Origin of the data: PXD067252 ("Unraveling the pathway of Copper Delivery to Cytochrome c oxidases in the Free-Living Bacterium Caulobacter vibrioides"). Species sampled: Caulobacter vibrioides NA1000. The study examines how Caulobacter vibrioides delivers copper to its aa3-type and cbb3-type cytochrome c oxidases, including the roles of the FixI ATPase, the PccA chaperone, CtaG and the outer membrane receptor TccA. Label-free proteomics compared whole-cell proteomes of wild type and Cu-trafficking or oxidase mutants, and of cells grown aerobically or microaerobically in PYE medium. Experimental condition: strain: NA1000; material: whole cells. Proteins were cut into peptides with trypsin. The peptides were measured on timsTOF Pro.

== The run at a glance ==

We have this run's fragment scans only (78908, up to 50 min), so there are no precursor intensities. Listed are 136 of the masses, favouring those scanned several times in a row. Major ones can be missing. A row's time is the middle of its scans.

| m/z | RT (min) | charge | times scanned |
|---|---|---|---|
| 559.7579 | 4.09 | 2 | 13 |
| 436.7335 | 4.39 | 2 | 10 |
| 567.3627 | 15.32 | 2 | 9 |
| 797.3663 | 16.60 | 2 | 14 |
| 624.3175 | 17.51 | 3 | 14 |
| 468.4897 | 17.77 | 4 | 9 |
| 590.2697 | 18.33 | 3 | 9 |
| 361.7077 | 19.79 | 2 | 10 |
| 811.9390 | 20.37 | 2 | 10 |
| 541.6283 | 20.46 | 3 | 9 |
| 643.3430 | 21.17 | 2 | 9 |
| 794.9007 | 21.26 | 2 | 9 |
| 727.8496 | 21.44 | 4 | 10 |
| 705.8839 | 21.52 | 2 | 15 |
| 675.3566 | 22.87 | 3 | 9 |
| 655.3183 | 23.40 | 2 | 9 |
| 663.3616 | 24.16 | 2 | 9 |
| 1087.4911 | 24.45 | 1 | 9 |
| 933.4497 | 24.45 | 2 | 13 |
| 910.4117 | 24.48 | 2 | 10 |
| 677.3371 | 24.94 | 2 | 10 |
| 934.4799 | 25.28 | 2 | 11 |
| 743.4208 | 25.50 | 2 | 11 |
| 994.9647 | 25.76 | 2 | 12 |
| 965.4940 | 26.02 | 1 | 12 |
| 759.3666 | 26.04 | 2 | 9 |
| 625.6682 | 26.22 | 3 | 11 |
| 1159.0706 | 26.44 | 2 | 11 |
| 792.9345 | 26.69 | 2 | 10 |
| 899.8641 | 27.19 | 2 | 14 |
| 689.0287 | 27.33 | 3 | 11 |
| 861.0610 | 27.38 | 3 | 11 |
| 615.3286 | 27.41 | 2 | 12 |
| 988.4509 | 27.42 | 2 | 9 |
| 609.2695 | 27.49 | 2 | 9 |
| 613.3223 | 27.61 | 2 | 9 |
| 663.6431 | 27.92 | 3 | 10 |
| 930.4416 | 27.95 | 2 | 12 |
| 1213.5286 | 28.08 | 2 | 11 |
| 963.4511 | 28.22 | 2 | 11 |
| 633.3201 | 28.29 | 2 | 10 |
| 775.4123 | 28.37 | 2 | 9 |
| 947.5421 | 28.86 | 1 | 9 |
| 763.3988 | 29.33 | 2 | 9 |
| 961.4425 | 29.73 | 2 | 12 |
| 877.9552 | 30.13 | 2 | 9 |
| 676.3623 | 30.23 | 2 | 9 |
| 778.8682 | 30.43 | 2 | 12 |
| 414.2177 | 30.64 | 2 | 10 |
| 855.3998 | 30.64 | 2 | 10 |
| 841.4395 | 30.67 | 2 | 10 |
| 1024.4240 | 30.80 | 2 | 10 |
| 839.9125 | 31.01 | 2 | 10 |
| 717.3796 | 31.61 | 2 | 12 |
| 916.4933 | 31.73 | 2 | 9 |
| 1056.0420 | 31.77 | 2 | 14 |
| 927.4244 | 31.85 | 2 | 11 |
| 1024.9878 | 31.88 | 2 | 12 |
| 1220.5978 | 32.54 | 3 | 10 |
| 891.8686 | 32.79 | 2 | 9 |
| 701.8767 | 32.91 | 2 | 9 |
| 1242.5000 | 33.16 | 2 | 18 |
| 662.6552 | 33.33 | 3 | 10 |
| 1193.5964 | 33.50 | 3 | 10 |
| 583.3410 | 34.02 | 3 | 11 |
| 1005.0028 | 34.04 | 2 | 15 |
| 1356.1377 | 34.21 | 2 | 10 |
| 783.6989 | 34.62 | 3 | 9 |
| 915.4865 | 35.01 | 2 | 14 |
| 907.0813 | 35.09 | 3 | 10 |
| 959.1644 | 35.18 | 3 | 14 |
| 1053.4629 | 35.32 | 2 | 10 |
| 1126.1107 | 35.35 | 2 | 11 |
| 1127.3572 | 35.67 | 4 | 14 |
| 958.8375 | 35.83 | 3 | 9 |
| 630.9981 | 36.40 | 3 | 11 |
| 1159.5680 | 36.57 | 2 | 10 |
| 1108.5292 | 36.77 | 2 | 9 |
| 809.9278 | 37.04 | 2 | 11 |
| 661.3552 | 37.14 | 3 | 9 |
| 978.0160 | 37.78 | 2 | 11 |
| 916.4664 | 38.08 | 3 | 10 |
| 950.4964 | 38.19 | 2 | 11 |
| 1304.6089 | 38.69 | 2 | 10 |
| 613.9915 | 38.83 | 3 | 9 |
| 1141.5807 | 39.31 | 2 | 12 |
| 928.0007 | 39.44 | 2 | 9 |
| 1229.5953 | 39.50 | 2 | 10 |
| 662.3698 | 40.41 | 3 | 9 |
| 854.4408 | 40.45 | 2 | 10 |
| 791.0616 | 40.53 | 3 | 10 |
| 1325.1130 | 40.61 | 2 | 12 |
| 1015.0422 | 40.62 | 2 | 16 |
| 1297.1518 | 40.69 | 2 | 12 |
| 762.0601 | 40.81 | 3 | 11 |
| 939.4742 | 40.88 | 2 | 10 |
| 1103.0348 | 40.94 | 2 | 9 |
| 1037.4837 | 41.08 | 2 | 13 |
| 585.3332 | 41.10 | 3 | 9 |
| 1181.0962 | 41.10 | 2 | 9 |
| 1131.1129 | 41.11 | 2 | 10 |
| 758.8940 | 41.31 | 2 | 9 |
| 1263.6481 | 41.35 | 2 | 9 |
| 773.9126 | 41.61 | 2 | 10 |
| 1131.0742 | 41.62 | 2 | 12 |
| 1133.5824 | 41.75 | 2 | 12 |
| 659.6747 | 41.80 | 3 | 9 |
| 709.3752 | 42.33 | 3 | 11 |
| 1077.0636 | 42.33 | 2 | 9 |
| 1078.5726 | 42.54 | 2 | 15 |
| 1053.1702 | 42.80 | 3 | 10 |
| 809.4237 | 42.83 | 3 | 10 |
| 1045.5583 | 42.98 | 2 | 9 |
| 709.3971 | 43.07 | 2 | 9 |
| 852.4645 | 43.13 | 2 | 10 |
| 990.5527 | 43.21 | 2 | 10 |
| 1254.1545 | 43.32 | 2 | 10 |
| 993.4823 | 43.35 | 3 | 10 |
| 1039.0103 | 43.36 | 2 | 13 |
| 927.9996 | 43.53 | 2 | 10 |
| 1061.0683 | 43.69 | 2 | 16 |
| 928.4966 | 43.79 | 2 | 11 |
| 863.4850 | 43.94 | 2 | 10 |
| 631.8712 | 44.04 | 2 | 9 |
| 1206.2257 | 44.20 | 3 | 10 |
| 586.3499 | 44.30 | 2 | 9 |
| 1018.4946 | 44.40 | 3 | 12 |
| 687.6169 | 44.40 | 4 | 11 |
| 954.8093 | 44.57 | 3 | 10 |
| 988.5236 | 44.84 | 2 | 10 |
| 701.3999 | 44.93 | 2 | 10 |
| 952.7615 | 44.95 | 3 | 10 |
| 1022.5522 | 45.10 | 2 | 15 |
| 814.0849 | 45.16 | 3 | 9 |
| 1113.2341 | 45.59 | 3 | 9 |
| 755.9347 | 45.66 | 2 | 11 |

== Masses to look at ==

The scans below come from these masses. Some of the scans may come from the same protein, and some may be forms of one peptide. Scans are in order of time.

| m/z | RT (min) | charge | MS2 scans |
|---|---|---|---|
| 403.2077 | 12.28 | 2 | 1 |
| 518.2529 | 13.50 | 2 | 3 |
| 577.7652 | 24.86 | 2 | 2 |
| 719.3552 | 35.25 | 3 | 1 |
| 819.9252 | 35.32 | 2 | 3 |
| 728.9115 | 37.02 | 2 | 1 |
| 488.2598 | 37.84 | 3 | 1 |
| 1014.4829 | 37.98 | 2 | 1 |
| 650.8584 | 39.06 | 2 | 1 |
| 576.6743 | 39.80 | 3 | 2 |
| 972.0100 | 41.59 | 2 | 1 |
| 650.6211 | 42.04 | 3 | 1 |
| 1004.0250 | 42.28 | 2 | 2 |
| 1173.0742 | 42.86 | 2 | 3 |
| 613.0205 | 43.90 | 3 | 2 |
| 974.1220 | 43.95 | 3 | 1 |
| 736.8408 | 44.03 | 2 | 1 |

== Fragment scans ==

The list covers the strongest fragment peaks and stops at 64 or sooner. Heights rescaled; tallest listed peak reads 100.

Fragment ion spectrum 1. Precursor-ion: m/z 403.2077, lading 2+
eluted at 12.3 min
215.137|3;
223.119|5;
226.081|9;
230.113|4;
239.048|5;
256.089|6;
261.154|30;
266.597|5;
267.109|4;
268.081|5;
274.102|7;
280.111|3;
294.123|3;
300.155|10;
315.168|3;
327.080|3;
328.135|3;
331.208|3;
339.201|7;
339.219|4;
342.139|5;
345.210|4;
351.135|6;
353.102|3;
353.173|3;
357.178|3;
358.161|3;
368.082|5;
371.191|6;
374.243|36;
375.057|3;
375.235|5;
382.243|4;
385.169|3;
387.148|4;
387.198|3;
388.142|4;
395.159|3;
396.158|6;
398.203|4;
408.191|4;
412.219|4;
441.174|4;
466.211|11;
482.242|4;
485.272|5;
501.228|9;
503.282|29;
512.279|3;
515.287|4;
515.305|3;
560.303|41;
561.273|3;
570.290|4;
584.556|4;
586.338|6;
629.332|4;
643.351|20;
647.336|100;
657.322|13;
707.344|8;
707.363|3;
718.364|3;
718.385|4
Best match: SASGELGGK
Chance of being right: 99%
Fragment annotation: 647.34 y7+; 560.30 y6+; 374.24 y4+; 261.15 y3+; 503.28 y5+; 300.16 int. GEL; 274.10 int. SGE; 485.27 y5-H2O+; 629.33 y7-H2O+; 718.36 y8+; 315.17 y7-H2O++; 357.18 int. GELG

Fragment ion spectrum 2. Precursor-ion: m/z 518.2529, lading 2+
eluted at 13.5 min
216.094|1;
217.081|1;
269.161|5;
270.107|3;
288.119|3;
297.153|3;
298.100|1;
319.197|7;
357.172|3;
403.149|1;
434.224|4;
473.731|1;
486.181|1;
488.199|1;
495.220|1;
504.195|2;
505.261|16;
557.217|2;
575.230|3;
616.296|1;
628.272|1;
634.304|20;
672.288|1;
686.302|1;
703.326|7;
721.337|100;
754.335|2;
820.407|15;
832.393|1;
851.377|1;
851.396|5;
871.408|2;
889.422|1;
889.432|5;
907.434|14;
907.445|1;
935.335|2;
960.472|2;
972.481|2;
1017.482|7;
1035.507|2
Best match: GASVSEADTAK
Chance of being right: 99%
Fragment annotation: 721.34 y7+; 634.30 y6+; 505.26 y5+; 820.41 y8+; 907.43 y9+; 319.20 y3+; 703.33 y7-H2O+; 434.22 y4+; 297.15 b4-H2O+; 270.11 int. SEA-H2O; 288.12 int. SEA; 960.47 y10-H2O+; 403.15 int. SEAD; 889.42 y9-H2O+; 217.08 int. SE; 616.30 y6-H2O+

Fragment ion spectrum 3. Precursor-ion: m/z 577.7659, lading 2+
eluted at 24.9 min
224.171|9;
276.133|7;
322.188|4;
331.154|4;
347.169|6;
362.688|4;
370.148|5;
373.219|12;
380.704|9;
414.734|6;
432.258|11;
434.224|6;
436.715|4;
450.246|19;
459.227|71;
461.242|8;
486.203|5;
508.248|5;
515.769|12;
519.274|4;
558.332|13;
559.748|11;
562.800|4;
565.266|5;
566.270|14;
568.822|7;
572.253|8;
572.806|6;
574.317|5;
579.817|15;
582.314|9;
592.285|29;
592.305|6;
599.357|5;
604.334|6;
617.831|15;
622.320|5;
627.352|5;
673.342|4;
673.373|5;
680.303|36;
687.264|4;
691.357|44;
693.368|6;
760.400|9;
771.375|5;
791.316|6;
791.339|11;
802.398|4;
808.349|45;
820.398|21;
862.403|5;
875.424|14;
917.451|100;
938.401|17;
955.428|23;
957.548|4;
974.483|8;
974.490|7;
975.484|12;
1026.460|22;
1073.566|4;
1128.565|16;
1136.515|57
Best match: QAFQDDQFR
Chance of being right: 99%
Fragment annotation: 808.35 y6+; 680.30 y5+; 955.43 y7+; 1026.46 y8+; 450.25 y3+; 938.40 y7-NH3+; 791.34 y6-NH3+; 572.25 b5-H2O+; 347.17 b3+; 565.27 y4+; 322.19 y2+; 687.26 b6-H2O+

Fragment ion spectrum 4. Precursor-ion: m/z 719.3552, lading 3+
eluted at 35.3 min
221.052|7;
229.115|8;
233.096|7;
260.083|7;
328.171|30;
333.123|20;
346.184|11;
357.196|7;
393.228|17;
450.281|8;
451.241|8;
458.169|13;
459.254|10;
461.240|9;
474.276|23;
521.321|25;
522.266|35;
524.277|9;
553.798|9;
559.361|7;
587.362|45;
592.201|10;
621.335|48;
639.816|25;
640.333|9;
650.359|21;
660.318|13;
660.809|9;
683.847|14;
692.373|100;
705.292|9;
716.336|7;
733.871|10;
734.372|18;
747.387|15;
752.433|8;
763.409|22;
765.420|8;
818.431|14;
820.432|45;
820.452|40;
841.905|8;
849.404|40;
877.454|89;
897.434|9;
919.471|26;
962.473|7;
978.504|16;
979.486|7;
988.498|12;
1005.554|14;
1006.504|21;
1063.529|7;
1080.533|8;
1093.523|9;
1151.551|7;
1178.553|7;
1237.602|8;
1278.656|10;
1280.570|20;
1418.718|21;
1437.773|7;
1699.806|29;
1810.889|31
Best match: KMTIIC[Carbamidomethyl]ATSGDTGGAAVEAFR
Chance of being right: 99%
Fragment annotation: 692.37 y6+; 877.45 y9+; 621.34 y5+; 820.43 y8+; 587.36 b5+; 522.27 y4+; 919.47 b8+; 474.28 b4+; 763.41 y7+; 1006.50 b9+; 333.12 int. C[Carbamidomethyl]AT; 393.23 y3+; 978.50 y10+; 747.39 b6+; 818.43 b7+; 988.50 b9-H2O+; 660.81 y14-H2O++; 1093.52 y11+; 451.24 b8-H2O++; 1237.60 y13+; 841.91 y17++; 559.36 a5+; 1178.55 b11+; 233.10 int. MT; 1063.53 b10+

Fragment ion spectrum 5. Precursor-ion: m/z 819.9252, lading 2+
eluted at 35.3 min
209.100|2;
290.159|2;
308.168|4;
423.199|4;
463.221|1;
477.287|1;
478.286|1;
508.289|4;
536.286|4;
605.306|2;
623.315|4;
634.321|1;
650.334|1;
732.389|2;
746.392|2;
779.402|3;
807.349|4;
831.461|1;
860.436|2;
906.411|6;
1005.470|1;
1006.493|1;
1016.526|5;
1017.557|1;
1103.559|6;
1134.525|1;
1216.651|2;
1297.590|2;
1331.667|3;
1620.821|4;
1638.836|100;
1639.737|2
Best match: HAVDLSGVNSINWAR
Chance of being right: 99%
Fragment annotation: 1638.84 precursor+; 1103.56 y10+; 1016.53 y9+; 508.29 a5+; 623.32 b6+; 308.17 b3+; 423.20 b4+; 536.29 b5+; 1331.67 y12+; 779.40 b8+; 746.39 y6+; 860.44 y7+; 290.16 b3-H2O+; 1216.65 y11+; 605.31 b6-H2O+; 209.10 b2+
Probably co-isolated: LGVAYEVVC[Carbamidomethyl]VNDGSR/2 at m/z 819.40, with 732.39 b7+; 831.46 b8+; 906.41 y8+; 1005.47 y9+; 1134.53 y10+; 1297.59 y11+

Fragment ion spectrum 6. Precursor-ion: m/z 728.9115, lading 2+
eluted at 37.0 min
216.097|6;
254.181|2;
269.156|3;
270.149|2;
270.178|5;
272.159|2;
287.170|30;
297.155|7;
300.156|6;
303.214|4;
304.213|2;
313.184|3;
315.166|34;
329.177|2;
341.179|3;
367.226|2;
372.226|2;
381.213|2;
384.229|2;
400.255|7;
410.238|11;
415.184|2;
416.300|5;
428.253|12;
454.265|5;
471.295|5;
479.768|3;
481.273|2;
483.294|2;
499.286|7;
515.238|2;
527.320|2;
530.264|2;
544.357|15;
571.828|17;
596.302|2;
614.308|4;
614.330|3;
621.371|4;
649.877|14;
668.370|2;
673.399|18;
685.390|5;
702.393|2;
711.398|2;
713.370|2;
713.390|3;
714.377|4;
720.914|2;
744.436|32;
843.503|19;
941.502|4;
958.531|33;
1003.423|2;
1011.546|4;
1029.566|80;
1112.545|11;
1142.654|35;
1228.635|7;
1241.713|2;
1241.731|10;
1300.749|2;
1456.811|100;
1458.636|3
Best match: SAGVLADVAEQLKR
Chance of being right: 99%
Fragment annotation: 1456.81 precursor+; 1029.57 y9+; 1142.65 y10+; 315.17 b4+; 958.53 y8+; 744.44 y6+; 287.17 a4+; 843.50 y7+; 673.40 y5+; 571.83 y10++; 544.36 y4+; 649.88 y12++; 428.25 b5+; 410.24 b5-H2O+; 297.16 b4-H2O+; 499.29 b6+; 400.26 a5+; 300.16 int. LAD; 216.10 b3+; 471.30 a6+; 416.30 y3+; 685.39 y13++; 1011.55 y9-H2O+; 614.31 b7+; 941.50 y8-NH3+; 621.37 y11++; 303.21 y2+; 479.77 y8++; 713.39 b8+; 415.18 int. DVAE; 1241.71 y11+; 481.27 b6-H2O+; 596.30 b7-H2O+

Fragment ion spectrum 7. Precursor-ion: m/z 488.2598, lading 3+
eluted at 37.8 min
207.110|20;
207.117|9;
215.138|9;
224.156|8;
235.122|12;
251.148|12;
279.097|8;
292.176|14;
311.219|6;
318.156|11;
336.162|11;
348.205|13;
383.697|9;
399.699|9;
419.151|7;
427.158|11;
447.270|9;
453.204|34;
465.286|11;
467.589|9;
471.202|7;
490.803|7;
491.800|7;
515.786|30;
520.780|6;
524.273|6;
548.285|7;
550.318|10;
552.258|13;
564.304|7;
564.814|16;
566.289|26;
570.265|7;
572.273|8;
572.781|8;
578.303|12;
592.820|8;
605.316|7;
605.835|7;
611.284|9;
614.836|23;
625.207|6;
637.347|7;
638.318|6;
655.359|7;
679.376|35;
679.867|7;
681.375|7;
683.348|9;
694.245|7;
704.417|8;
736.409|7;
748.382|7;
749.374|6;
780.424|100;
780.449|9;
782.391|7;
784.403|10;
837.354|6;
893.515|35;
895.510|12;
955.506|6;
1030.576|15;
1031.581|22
Best match: SFTPHITLLYDR
Chance of being right: 99%
Fragment annotation: 780.42 y6+; 679.38 y5+; 893.52 y7+; 453.20 y3+; 515.79 y8++; 566.29 y4+; 614.84 y10++; 207.11 a2+; 1030.58 y8+; 348.21 int. PHI; 552.26 b5-H2O+; 251.15 int. HI; 578.30 b10-H2O++; 784.40 b7+; 215.14 int. IT; 383.70 b7-H2O++; 683.35 b6+; 279.10 int. YD; 548.29 y4-H2O+; 570.27 b5+; 564.30 y9++; 605.84 y10-H2O++; 655.36 a6+; 679.87 y11-NH3++

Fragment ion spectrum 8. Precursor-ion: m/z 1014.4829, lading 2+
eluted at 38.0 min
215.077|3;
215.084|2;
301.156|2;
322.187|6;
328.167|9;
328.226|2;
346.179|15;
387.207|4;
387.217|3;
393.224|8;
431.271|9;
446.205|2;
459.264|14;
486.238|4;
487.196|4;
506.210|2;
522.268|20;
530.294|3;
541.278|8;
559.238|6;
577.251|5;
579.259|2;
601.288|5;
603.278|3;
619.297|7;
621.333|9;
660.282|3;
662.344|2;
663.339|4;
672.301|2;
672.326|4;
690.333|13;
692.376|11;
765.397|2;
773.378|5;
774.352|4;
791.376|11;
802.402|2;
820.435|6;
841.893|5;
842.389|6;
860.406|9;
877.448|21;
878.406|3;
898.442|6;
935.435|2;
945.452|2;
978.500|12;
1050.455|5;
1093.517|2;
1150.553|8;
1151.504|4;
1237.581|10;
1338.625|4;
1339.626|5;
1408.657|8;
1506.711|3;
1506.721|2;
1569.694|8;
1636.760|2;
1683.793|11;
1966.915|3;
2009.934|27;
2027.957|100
Relative to scan 4, this peptide measures about 128.09 Da lighter. Shared peaks include that scan's y5+, y6+, y8+, y9+, y10+, y11+, y13+ and y17++. Shifted by that mass: that scan's b4+ to 346.18 (b3+ here), b5+ to 459.26 (b4+ here), b6+ to 619.30 (b5+ here), b7+ to 690.33 (b6+ here), b8+ to 791.38 (b7+ here).
Best match: MTIIC[Carbamidomethyl]ATSGDTGGAAVEAFR
Chance of being right: 99%
Fragment annotation: 2027.96 precursor+; 877.45 y9+; 522.27 y4+; 346.18 b3+; 459.26 b4+; 690.33 b6+; 978.50 y10+; 791.38 b7+; 692.38 y6+; 1237.58 y13+; 621.33 y5+; 431.27 a4+; 860.41 b8-H2O+; 328.17 b3-H2O+; 1569.69 y16+; 393.22 y3+; 1150.55 y12+; 619.30 b5+; 820.44 y8+; 842.39 y17++ isotope; 898.44 y18++; 322.19 y2+; 601.29 b5-H2O+; 1339.63 y14+ isotope; 1050.46 b10+; 773.38 b7-H2O+; 841.89 y17++; 1151.50 b11+; 672.33 b6-H2O+; 1338.63 y14+; 387.21 int. IIC[Carbamidomethyl]; 1506.71 b16+; 878.41 b8+; 215.08 b2-H2O+; 935.44 b9+; 1093.52 y11+; 446.21 int. IC[Carbamidomethyl]AT

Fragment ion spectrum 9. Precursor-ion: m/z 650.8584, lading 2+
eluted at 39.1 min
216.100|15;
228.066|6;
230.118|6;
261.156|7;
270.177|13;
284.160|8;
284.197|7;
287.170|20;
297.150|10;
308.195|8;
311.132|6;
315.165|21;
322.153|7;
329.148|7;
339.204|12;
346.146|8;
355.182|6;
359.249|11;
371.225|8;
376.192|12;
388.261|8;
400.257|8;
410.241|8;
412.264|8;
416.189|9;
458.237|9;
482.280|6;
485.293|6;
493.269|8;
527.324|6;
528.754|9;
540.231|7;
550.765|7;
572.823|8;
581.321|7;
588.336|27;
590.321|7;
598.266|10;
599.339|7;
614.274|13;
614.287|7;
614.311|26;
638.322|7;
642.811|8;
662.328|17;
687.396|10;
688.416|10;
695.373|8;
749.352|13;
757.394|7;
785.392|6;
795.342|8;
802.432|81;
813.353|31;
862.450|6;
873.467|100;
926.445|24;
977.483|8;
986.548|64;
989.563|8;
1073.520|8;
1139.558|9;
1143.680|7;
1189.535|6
Against scan 6, this peptide measures about 156.11 Da lighter. The peaks in common include that scan's b3+, b4+ and b7+. Moved by the same mass: that scan's y4+ to 388.26 (y3+ here), y6+ to 588.34 (y5+ here), y7+ to 687.40 (y6+ here), y8+ to 802.43 (y7+ here), y9+ to 873.47 (y8+ here).
Best match: SAGVLADVAEQLK
Chance of being right: 99%
Fragment annotation: 873.47 y8+; 802.43 y7+; 986.55 y9+; 588.34 y5+; 614.31 b7+; 315.17 b4+; 287.17 a4+; 216.10 b3+; 297.15 b4-H2O+; 687.40 y6+; 410.24 b5-H2O+; 388.26 y3+; 371.23 y3-NH3+; 695.37 b8-H2O+; 329.15 int. AEQ; 284.20 int. VLA; 785.39 y7-NH3+; 311.13 int. AEQ-H2O

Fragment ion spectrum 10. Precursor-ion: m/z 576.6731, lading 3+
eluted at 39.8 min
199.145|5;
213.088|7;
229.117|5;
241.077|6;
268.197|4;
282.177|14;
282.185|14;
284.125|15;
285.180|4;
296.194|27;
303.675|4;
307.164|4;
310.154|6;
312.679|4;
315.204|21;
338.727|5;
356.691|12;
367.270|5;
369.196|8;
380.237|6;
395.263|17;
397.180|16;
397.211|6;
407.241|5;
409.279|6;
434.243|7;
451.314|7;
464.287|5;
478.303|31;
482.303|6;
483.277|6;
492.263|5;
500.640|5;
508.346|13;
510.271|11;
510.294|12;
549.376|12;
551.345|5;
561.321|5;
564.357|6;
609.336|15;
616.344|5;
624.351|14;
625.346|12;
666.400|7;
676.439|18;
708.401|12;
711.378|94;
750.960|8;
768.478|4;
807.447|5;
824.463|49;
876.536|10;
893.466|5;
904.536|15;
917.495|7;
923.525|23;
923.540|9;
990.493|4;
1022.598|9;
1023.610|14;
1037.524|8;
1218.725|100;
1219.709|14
Best match: IDPAIPVVVLSTAHPAK
Chance of being right: 99%
Fragment annotation: 1218.73 y12+; 711.38 y7+; 824.46 y8+; 478.30 int. PAIPV; 296.19 int. PVV; 923.53 y9+; 315.20 y3+; 395.26 int. PVVV; 397.18 int. STAH; 284.13 int. DPA; 904.54 b9+; 624.35 y6+; 508.35 int. PVVVL; 510.29 b5+; 1022.60 y10+; 213.09 int. DP; 666.40 y13++; 409.28 int. IPVV; 397.21 b4+; 807.45 y8-NH3+; 500.64 y15+++; 199.15 int. VV; 229.12 b2+; 312.68 y6++; 303.68 y6-H2O++

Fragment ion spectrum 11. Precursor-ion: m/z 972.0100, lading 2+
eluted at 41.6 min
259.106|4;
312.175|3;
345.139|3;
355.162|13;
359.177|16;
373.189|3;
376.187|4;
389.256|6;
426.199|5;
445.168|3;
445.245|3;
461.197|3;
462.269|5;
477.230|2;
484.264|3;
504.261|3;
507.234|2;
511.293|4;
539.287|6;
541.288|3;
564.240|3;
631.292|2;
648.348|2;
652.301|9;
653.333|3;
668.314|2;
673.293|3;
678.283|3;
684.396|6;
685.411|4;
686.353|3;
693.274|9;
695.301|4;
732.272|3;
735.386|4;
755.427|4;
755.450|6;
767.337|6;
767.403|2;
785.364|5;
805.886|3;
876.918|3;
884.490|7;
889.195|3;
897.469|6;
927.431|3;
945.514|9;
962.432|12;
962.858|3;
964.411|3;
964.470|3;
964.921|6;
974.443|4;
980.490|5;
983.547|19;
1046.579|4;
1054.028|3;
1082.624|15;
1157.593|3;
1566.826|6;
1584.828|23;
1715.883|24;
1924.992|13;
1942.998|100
Best match: QVMPEQAITPISWTVSR
Chance of being right: 90%
Fragment annotation: 1715.88 y15+; 1584.83 y14+; 359.18 b3+; 355.16 int. PEQ; 945.51 y8+; 539.29 int. PEQAI; 767.34 b7-NH3+; 1566.83 y14-H2O+; 980.49 b9-H2O+; 462.27 y4+; 426.20 int. PEQA; 735.39 y6+; 1046.58 y9+; 445.25 y4-NH3+; 648.35 y5+

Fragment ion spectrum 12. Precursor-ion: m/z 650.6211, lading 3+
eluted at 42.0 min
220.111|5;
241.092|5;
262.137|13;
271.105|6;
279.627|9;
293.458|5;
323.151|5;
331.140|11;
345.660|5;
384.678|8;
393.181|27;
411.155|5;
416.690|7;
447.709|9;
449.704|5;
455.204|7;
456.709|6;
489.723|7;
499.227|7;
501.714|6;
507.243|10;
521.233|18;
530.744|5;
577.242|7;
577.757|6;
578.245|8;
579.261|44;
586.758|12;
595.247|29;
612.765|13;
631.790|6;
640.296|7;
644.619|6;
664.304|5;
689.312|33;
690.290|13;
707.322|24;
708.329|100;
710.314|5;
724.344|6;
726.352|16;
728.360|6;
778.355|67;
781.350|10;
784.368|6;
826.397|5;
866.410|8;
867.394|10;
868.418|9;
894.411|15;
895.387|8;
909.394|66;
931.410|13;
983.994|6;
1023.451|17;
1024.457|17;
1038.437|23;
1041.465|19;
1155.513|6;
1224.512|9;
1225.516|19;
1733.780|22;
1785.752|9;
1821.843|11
Best match: ESTGHTLWEMAQWMDK
Chance of being right: 99%
Fragment annotation: 708.33 b7-H2O+; 778.36 y6+; 909.39 y7+; 579.26 y4+; 689.31 y5-H2O+; 595.25 b6-H2O+; 393.18 y3+; 707.32 y5+; 1038.44 y8+; 1733.78 y14+; 1225.52 b11-H2O+; 1041.47 b9+; 521.23 b9++; 1024.46 b9-H2O+ isotope; 1023.45 b9-H2O+; 726.35 b7+; 894.41 b8-H2O+; 262.14 y2+; 612.77 y9++; 690.29 y5-NH3+; 586.76 b10++; 867.39 y14++; 1224.51 y9+; 1785.75 b15-H2O+; 447.71 b8-H2O++; 455.20 y7++; 644.62 precursor-H2O+++; 456.71 b8++; 577.76 b10-H2O++

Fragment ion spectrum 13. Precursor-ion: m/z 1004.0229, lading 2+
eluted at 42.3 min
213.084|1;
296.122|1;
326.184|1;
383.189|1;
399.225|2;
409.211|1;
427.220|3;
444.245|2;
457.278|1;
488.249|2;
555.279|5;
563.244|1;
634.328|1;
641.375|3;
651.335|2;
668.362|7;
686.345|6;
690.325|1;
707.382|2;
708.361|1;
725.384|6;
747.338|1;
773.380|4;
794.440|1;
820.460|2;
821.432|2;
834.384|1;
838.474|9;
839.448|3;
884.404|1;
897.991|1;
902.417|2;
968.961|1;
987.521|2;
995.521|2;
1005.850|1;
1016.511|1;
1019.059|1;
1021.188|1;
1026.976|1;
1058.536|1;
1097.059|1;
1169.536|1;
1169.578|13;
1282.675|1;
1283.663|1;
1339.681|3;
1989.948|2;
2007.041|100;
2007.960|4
Best match: PDTLQLGLPGLESPTPTDR
Chance of being right: 99%
Fragment annotation: 2007.04 precursor+; 1169.58 y11+; 838.47 b8+; 668.36 b6+; 686.35 y6+; 725.38 b7+; 555.28 b5+; 773.38 y7+; 427.22 b4+; 1339.68 y13+; 902.42 y8+; 488.25 y4+; 995.52 precursor-NH3++; 651.34 b6-NH3+; 399.23 a4+; 707.38 b7-H2O+; 820.46 b8-H2O+; 821.43 b8-NH3+; 213.08 b2+; 296.12 b3-H2O+; 708.36 b7-NH3+; 884.40 y8-H2O+; 409.21 b4-H2O+; 897.99 y17++; 1282.68 y12+

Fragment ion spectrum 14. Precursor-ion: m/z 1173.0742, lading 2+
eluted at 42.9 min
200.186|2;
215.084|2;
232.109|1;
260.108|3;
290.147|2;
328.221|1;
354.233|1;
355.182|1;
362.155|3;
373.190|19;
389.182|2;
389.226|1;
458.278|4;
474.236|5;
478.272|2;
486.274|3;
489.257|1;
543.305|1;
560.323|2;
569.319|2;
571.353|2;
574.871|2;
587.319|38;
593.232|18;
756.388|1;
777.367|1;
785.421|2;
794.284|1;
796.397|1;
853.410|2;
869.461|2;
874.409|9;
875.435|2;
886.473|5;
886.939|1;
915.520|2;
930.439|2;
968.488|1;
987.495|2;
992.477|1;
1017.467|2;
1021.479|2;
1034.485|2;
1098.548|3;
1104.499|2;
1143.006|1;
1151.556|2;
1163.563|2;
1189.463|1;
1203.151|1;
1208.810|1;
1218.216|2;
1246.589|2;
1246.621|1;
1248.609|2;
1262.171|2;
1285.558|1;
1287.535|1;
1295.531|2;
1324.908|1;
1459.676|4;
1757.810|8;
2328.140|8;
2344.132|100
Best match: no reliable match
Several fragments fit a peptide of similar m/z: C[Carbamidomethyl]VLITPTTPDPQFPAIGMDDR/2 at m/z 1172.57, with 260.11 b2+; 290.15 y2+; 373.19 b3+; 486.27 b4+; 587.32 b5+; 593.23 y5+; 785.42 b7+; 874.41 y8+; 886.47 b8+; 1021.48 y9+; 1098.55 b10+; 1246.59 y11+; 1757.81 y16+

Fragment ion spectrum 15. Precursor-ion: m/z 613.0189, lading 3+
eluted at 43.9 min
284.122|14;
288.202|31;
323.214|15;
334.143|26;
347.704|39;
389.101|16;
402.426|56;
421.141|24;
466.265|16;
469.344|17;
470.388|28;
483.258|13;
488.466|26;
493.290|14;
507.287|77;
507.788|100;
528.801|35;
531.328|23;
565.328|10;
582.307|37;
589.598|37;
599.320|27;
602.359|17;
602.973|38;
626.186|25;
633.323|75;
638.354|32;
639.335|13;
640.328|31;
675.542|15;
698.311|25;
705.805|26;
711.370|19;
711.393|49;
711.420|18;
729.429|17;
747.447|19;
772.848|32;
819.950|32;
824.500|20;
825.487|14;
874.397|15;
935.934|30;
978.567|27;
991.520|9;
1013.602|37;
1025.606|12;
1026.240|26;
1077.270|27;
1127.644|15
Best match: VKADPSLIPGLIEESIR
Chance of being right: 90%
Fragment annotation: 507.29 y9++; 633.32 y5+; 711.39 b7+; 288.20 y2+; 978.57 b10+; 824.50 b8+; 639.34 int. PGLIEE

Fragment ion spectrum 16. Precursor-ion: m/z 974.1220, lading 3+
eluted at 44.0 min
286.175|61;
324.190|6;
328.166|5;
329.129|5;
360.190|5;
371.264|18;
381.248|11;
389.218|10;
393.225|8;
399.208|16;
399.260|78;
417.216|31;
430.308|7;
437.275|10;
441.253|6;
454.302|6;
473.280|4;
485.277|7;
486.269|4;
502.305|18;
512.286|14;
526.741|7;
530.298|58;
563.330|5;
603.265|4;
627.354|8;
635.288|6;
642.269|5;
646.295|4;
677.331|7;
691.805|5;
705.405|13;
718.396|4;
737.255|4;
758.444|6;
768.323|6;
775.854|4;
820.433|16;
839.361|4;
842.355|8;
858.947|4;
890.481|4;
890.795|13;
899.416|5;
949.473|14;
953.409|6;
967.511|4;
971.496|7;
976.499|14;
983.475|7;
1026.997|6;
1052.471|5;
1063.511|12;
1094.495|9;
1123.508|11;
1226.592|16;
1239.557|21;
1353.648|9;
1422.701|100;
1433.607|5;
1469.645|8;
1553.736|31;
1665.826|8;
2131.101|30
Best match: FMTTATDANVAC[Carbamidomethyl]VSVLGSFDDC[Carbamidomethyl]QAIVK
Chance of being right: 90%
Fragment annotation: 417.22 y7++; 1239.56 y11+; 1123.51 b11+; 1469.65 b14+; 430.31 y4+; 635.29 b6-H2O+; 953.41 b9+; 768.32 b7+; 899.42 y16++; 1052.47 b10+; 839.36 b8+; 718.40 y6+

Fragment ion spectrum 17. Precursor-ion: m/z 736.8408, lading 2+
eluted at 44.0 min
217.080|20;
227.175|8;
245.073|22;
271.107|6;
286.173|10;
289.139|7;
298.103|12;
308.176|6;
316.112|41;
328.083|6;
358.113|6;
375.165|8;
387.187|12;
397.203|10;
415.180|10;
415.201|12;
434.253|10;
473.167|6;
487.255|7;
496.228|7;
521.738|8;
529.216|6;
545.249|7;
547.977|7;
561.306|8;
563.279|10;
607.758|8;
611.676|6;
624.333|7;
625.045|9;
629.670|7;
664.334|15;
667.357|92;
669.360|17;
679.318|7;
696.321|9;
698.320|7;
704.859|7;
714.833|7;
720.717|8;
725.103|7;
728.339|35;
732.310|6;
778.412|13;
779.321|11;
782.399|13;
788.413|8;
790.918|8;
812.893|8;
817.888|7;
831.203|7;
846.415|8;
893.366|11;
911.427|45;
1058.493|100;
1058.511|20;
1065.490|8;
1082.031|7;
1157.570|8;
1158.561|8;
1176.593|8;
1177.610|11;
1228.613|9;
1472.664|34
Best match: DEAVFEDPFTFR
Chance of being right: 99%
Fragment annotation: 1058.49 y8+; 667.36 y5+; 911.43 y7+; 316.11 b3+; 728.34 precursor-NH3++; 1472.66 precursor+; 245.07 b2+; 217.08 a2+; 387.19 a4+; 298.10 b3-H2O+; 415.18 b4+; 1228.61 y10+; 1157.57 y9+; 679.32 y11++

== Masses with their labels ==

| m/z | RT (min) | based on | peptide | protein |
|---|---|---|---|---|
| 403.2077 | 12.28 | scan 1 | SASGELGGK | idhA |
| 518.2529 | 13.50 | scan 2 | GASVSEADTAK | Threonine synthase (A0A0H3CCG0) |
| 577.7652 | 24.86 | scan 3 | QAFQDDQFR | Threonine synthase (A0A0H3CCG0) |
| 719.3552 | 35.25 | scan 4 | KMTIIC[Carbamidomethyl]ATSGDTGGAAVEAFR | Threonine synthase (A0A0H3CCG0) |
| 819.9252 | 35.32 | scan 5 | HAVDLSGVNSINWAR | Threonine synthase (A0A0H3CCG0) |
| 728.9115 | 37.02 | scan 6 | SAGVLADVAEQLKR | Glycosyltransferase family 1 protein (A0A0H3J1H3) |
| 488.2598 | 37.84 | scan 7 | SFTPHITLLYDR | 2'-5' RNA ligase family protein (A0A0H3C8S8) |
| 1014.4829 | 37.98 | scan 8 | MTIIC[Carbamidomethyl]ATSGDTGGAAVEAFR | Threonine synthase (A0A0H3CCG0) |
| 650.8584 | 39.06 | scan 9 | SAGVLADVAEQLK | Glycosyltransferase family 1 protein (A0A0H3J1H3) |
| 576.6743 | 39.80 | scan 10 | IDPAIPVVVLSTAHPAK | Threonine synthase (A0A0H3CCG0) |
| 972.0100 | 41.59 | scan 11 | QVMPEQAITPISWTVSR | 2'-5' RNA ligase family protein (A0A0H3C8S8) |
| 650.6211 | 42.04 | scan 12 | ESTGHTLWEMAQWMDK | Aminoacyl peptidase (A0A0H3C9W9) |
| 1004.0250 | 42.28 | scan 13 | PDTLQLGLPGLESPTPTDR | 2'-5' RNA ligase family protein (A0A0H3C8S8) |
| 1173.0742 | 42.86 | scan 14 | not assigned | - |
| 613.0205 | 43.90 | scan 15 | VKADPSLIPGLIEESIR | Cytochrome P450 (A0A0H3CA52) |
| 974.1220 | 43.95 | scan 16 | FMTTATDANVAC[Carbamidomethyl]VSVLGSFDDC[Carbamidomethyl]QAIVK | Threonine synthase (A0A0H3CCG0) |
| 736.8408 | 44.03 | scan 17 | DEAVFEDPFTFR | Cytochrome P450 (A0A0H3CA52) |

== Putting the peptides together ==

- Scans 2, 3, 4, 5, 8, 10 and 16: 7 peptides of Threonine synthase (CCNA_03510, A0A0H3CCG0). These scans cover residues 133-153, 176-226, 360-370 and 399-415 of its 465 residues.
- Scans 6 and 9: 2 peptides of Glycosyltransferase family 1 protein (CCNA_03922, A0A0H3J1H3). These scans cover residues 336-349 of its 353 residues.
- Scans 7, 11 and 13: 3 peptides of 2'-5' RNA ligase family protein (CCNA_01713, A0A0H3C8S8). These scans cover residues 2-20 and 142-170 of its 192 residues.
- Scans 15 and 17: 2 peptides of Cytochrome P450 (CCNA_02579, A0A0H3CA52). These scans cover residues 289-305 and 344-355 of its 424 residues.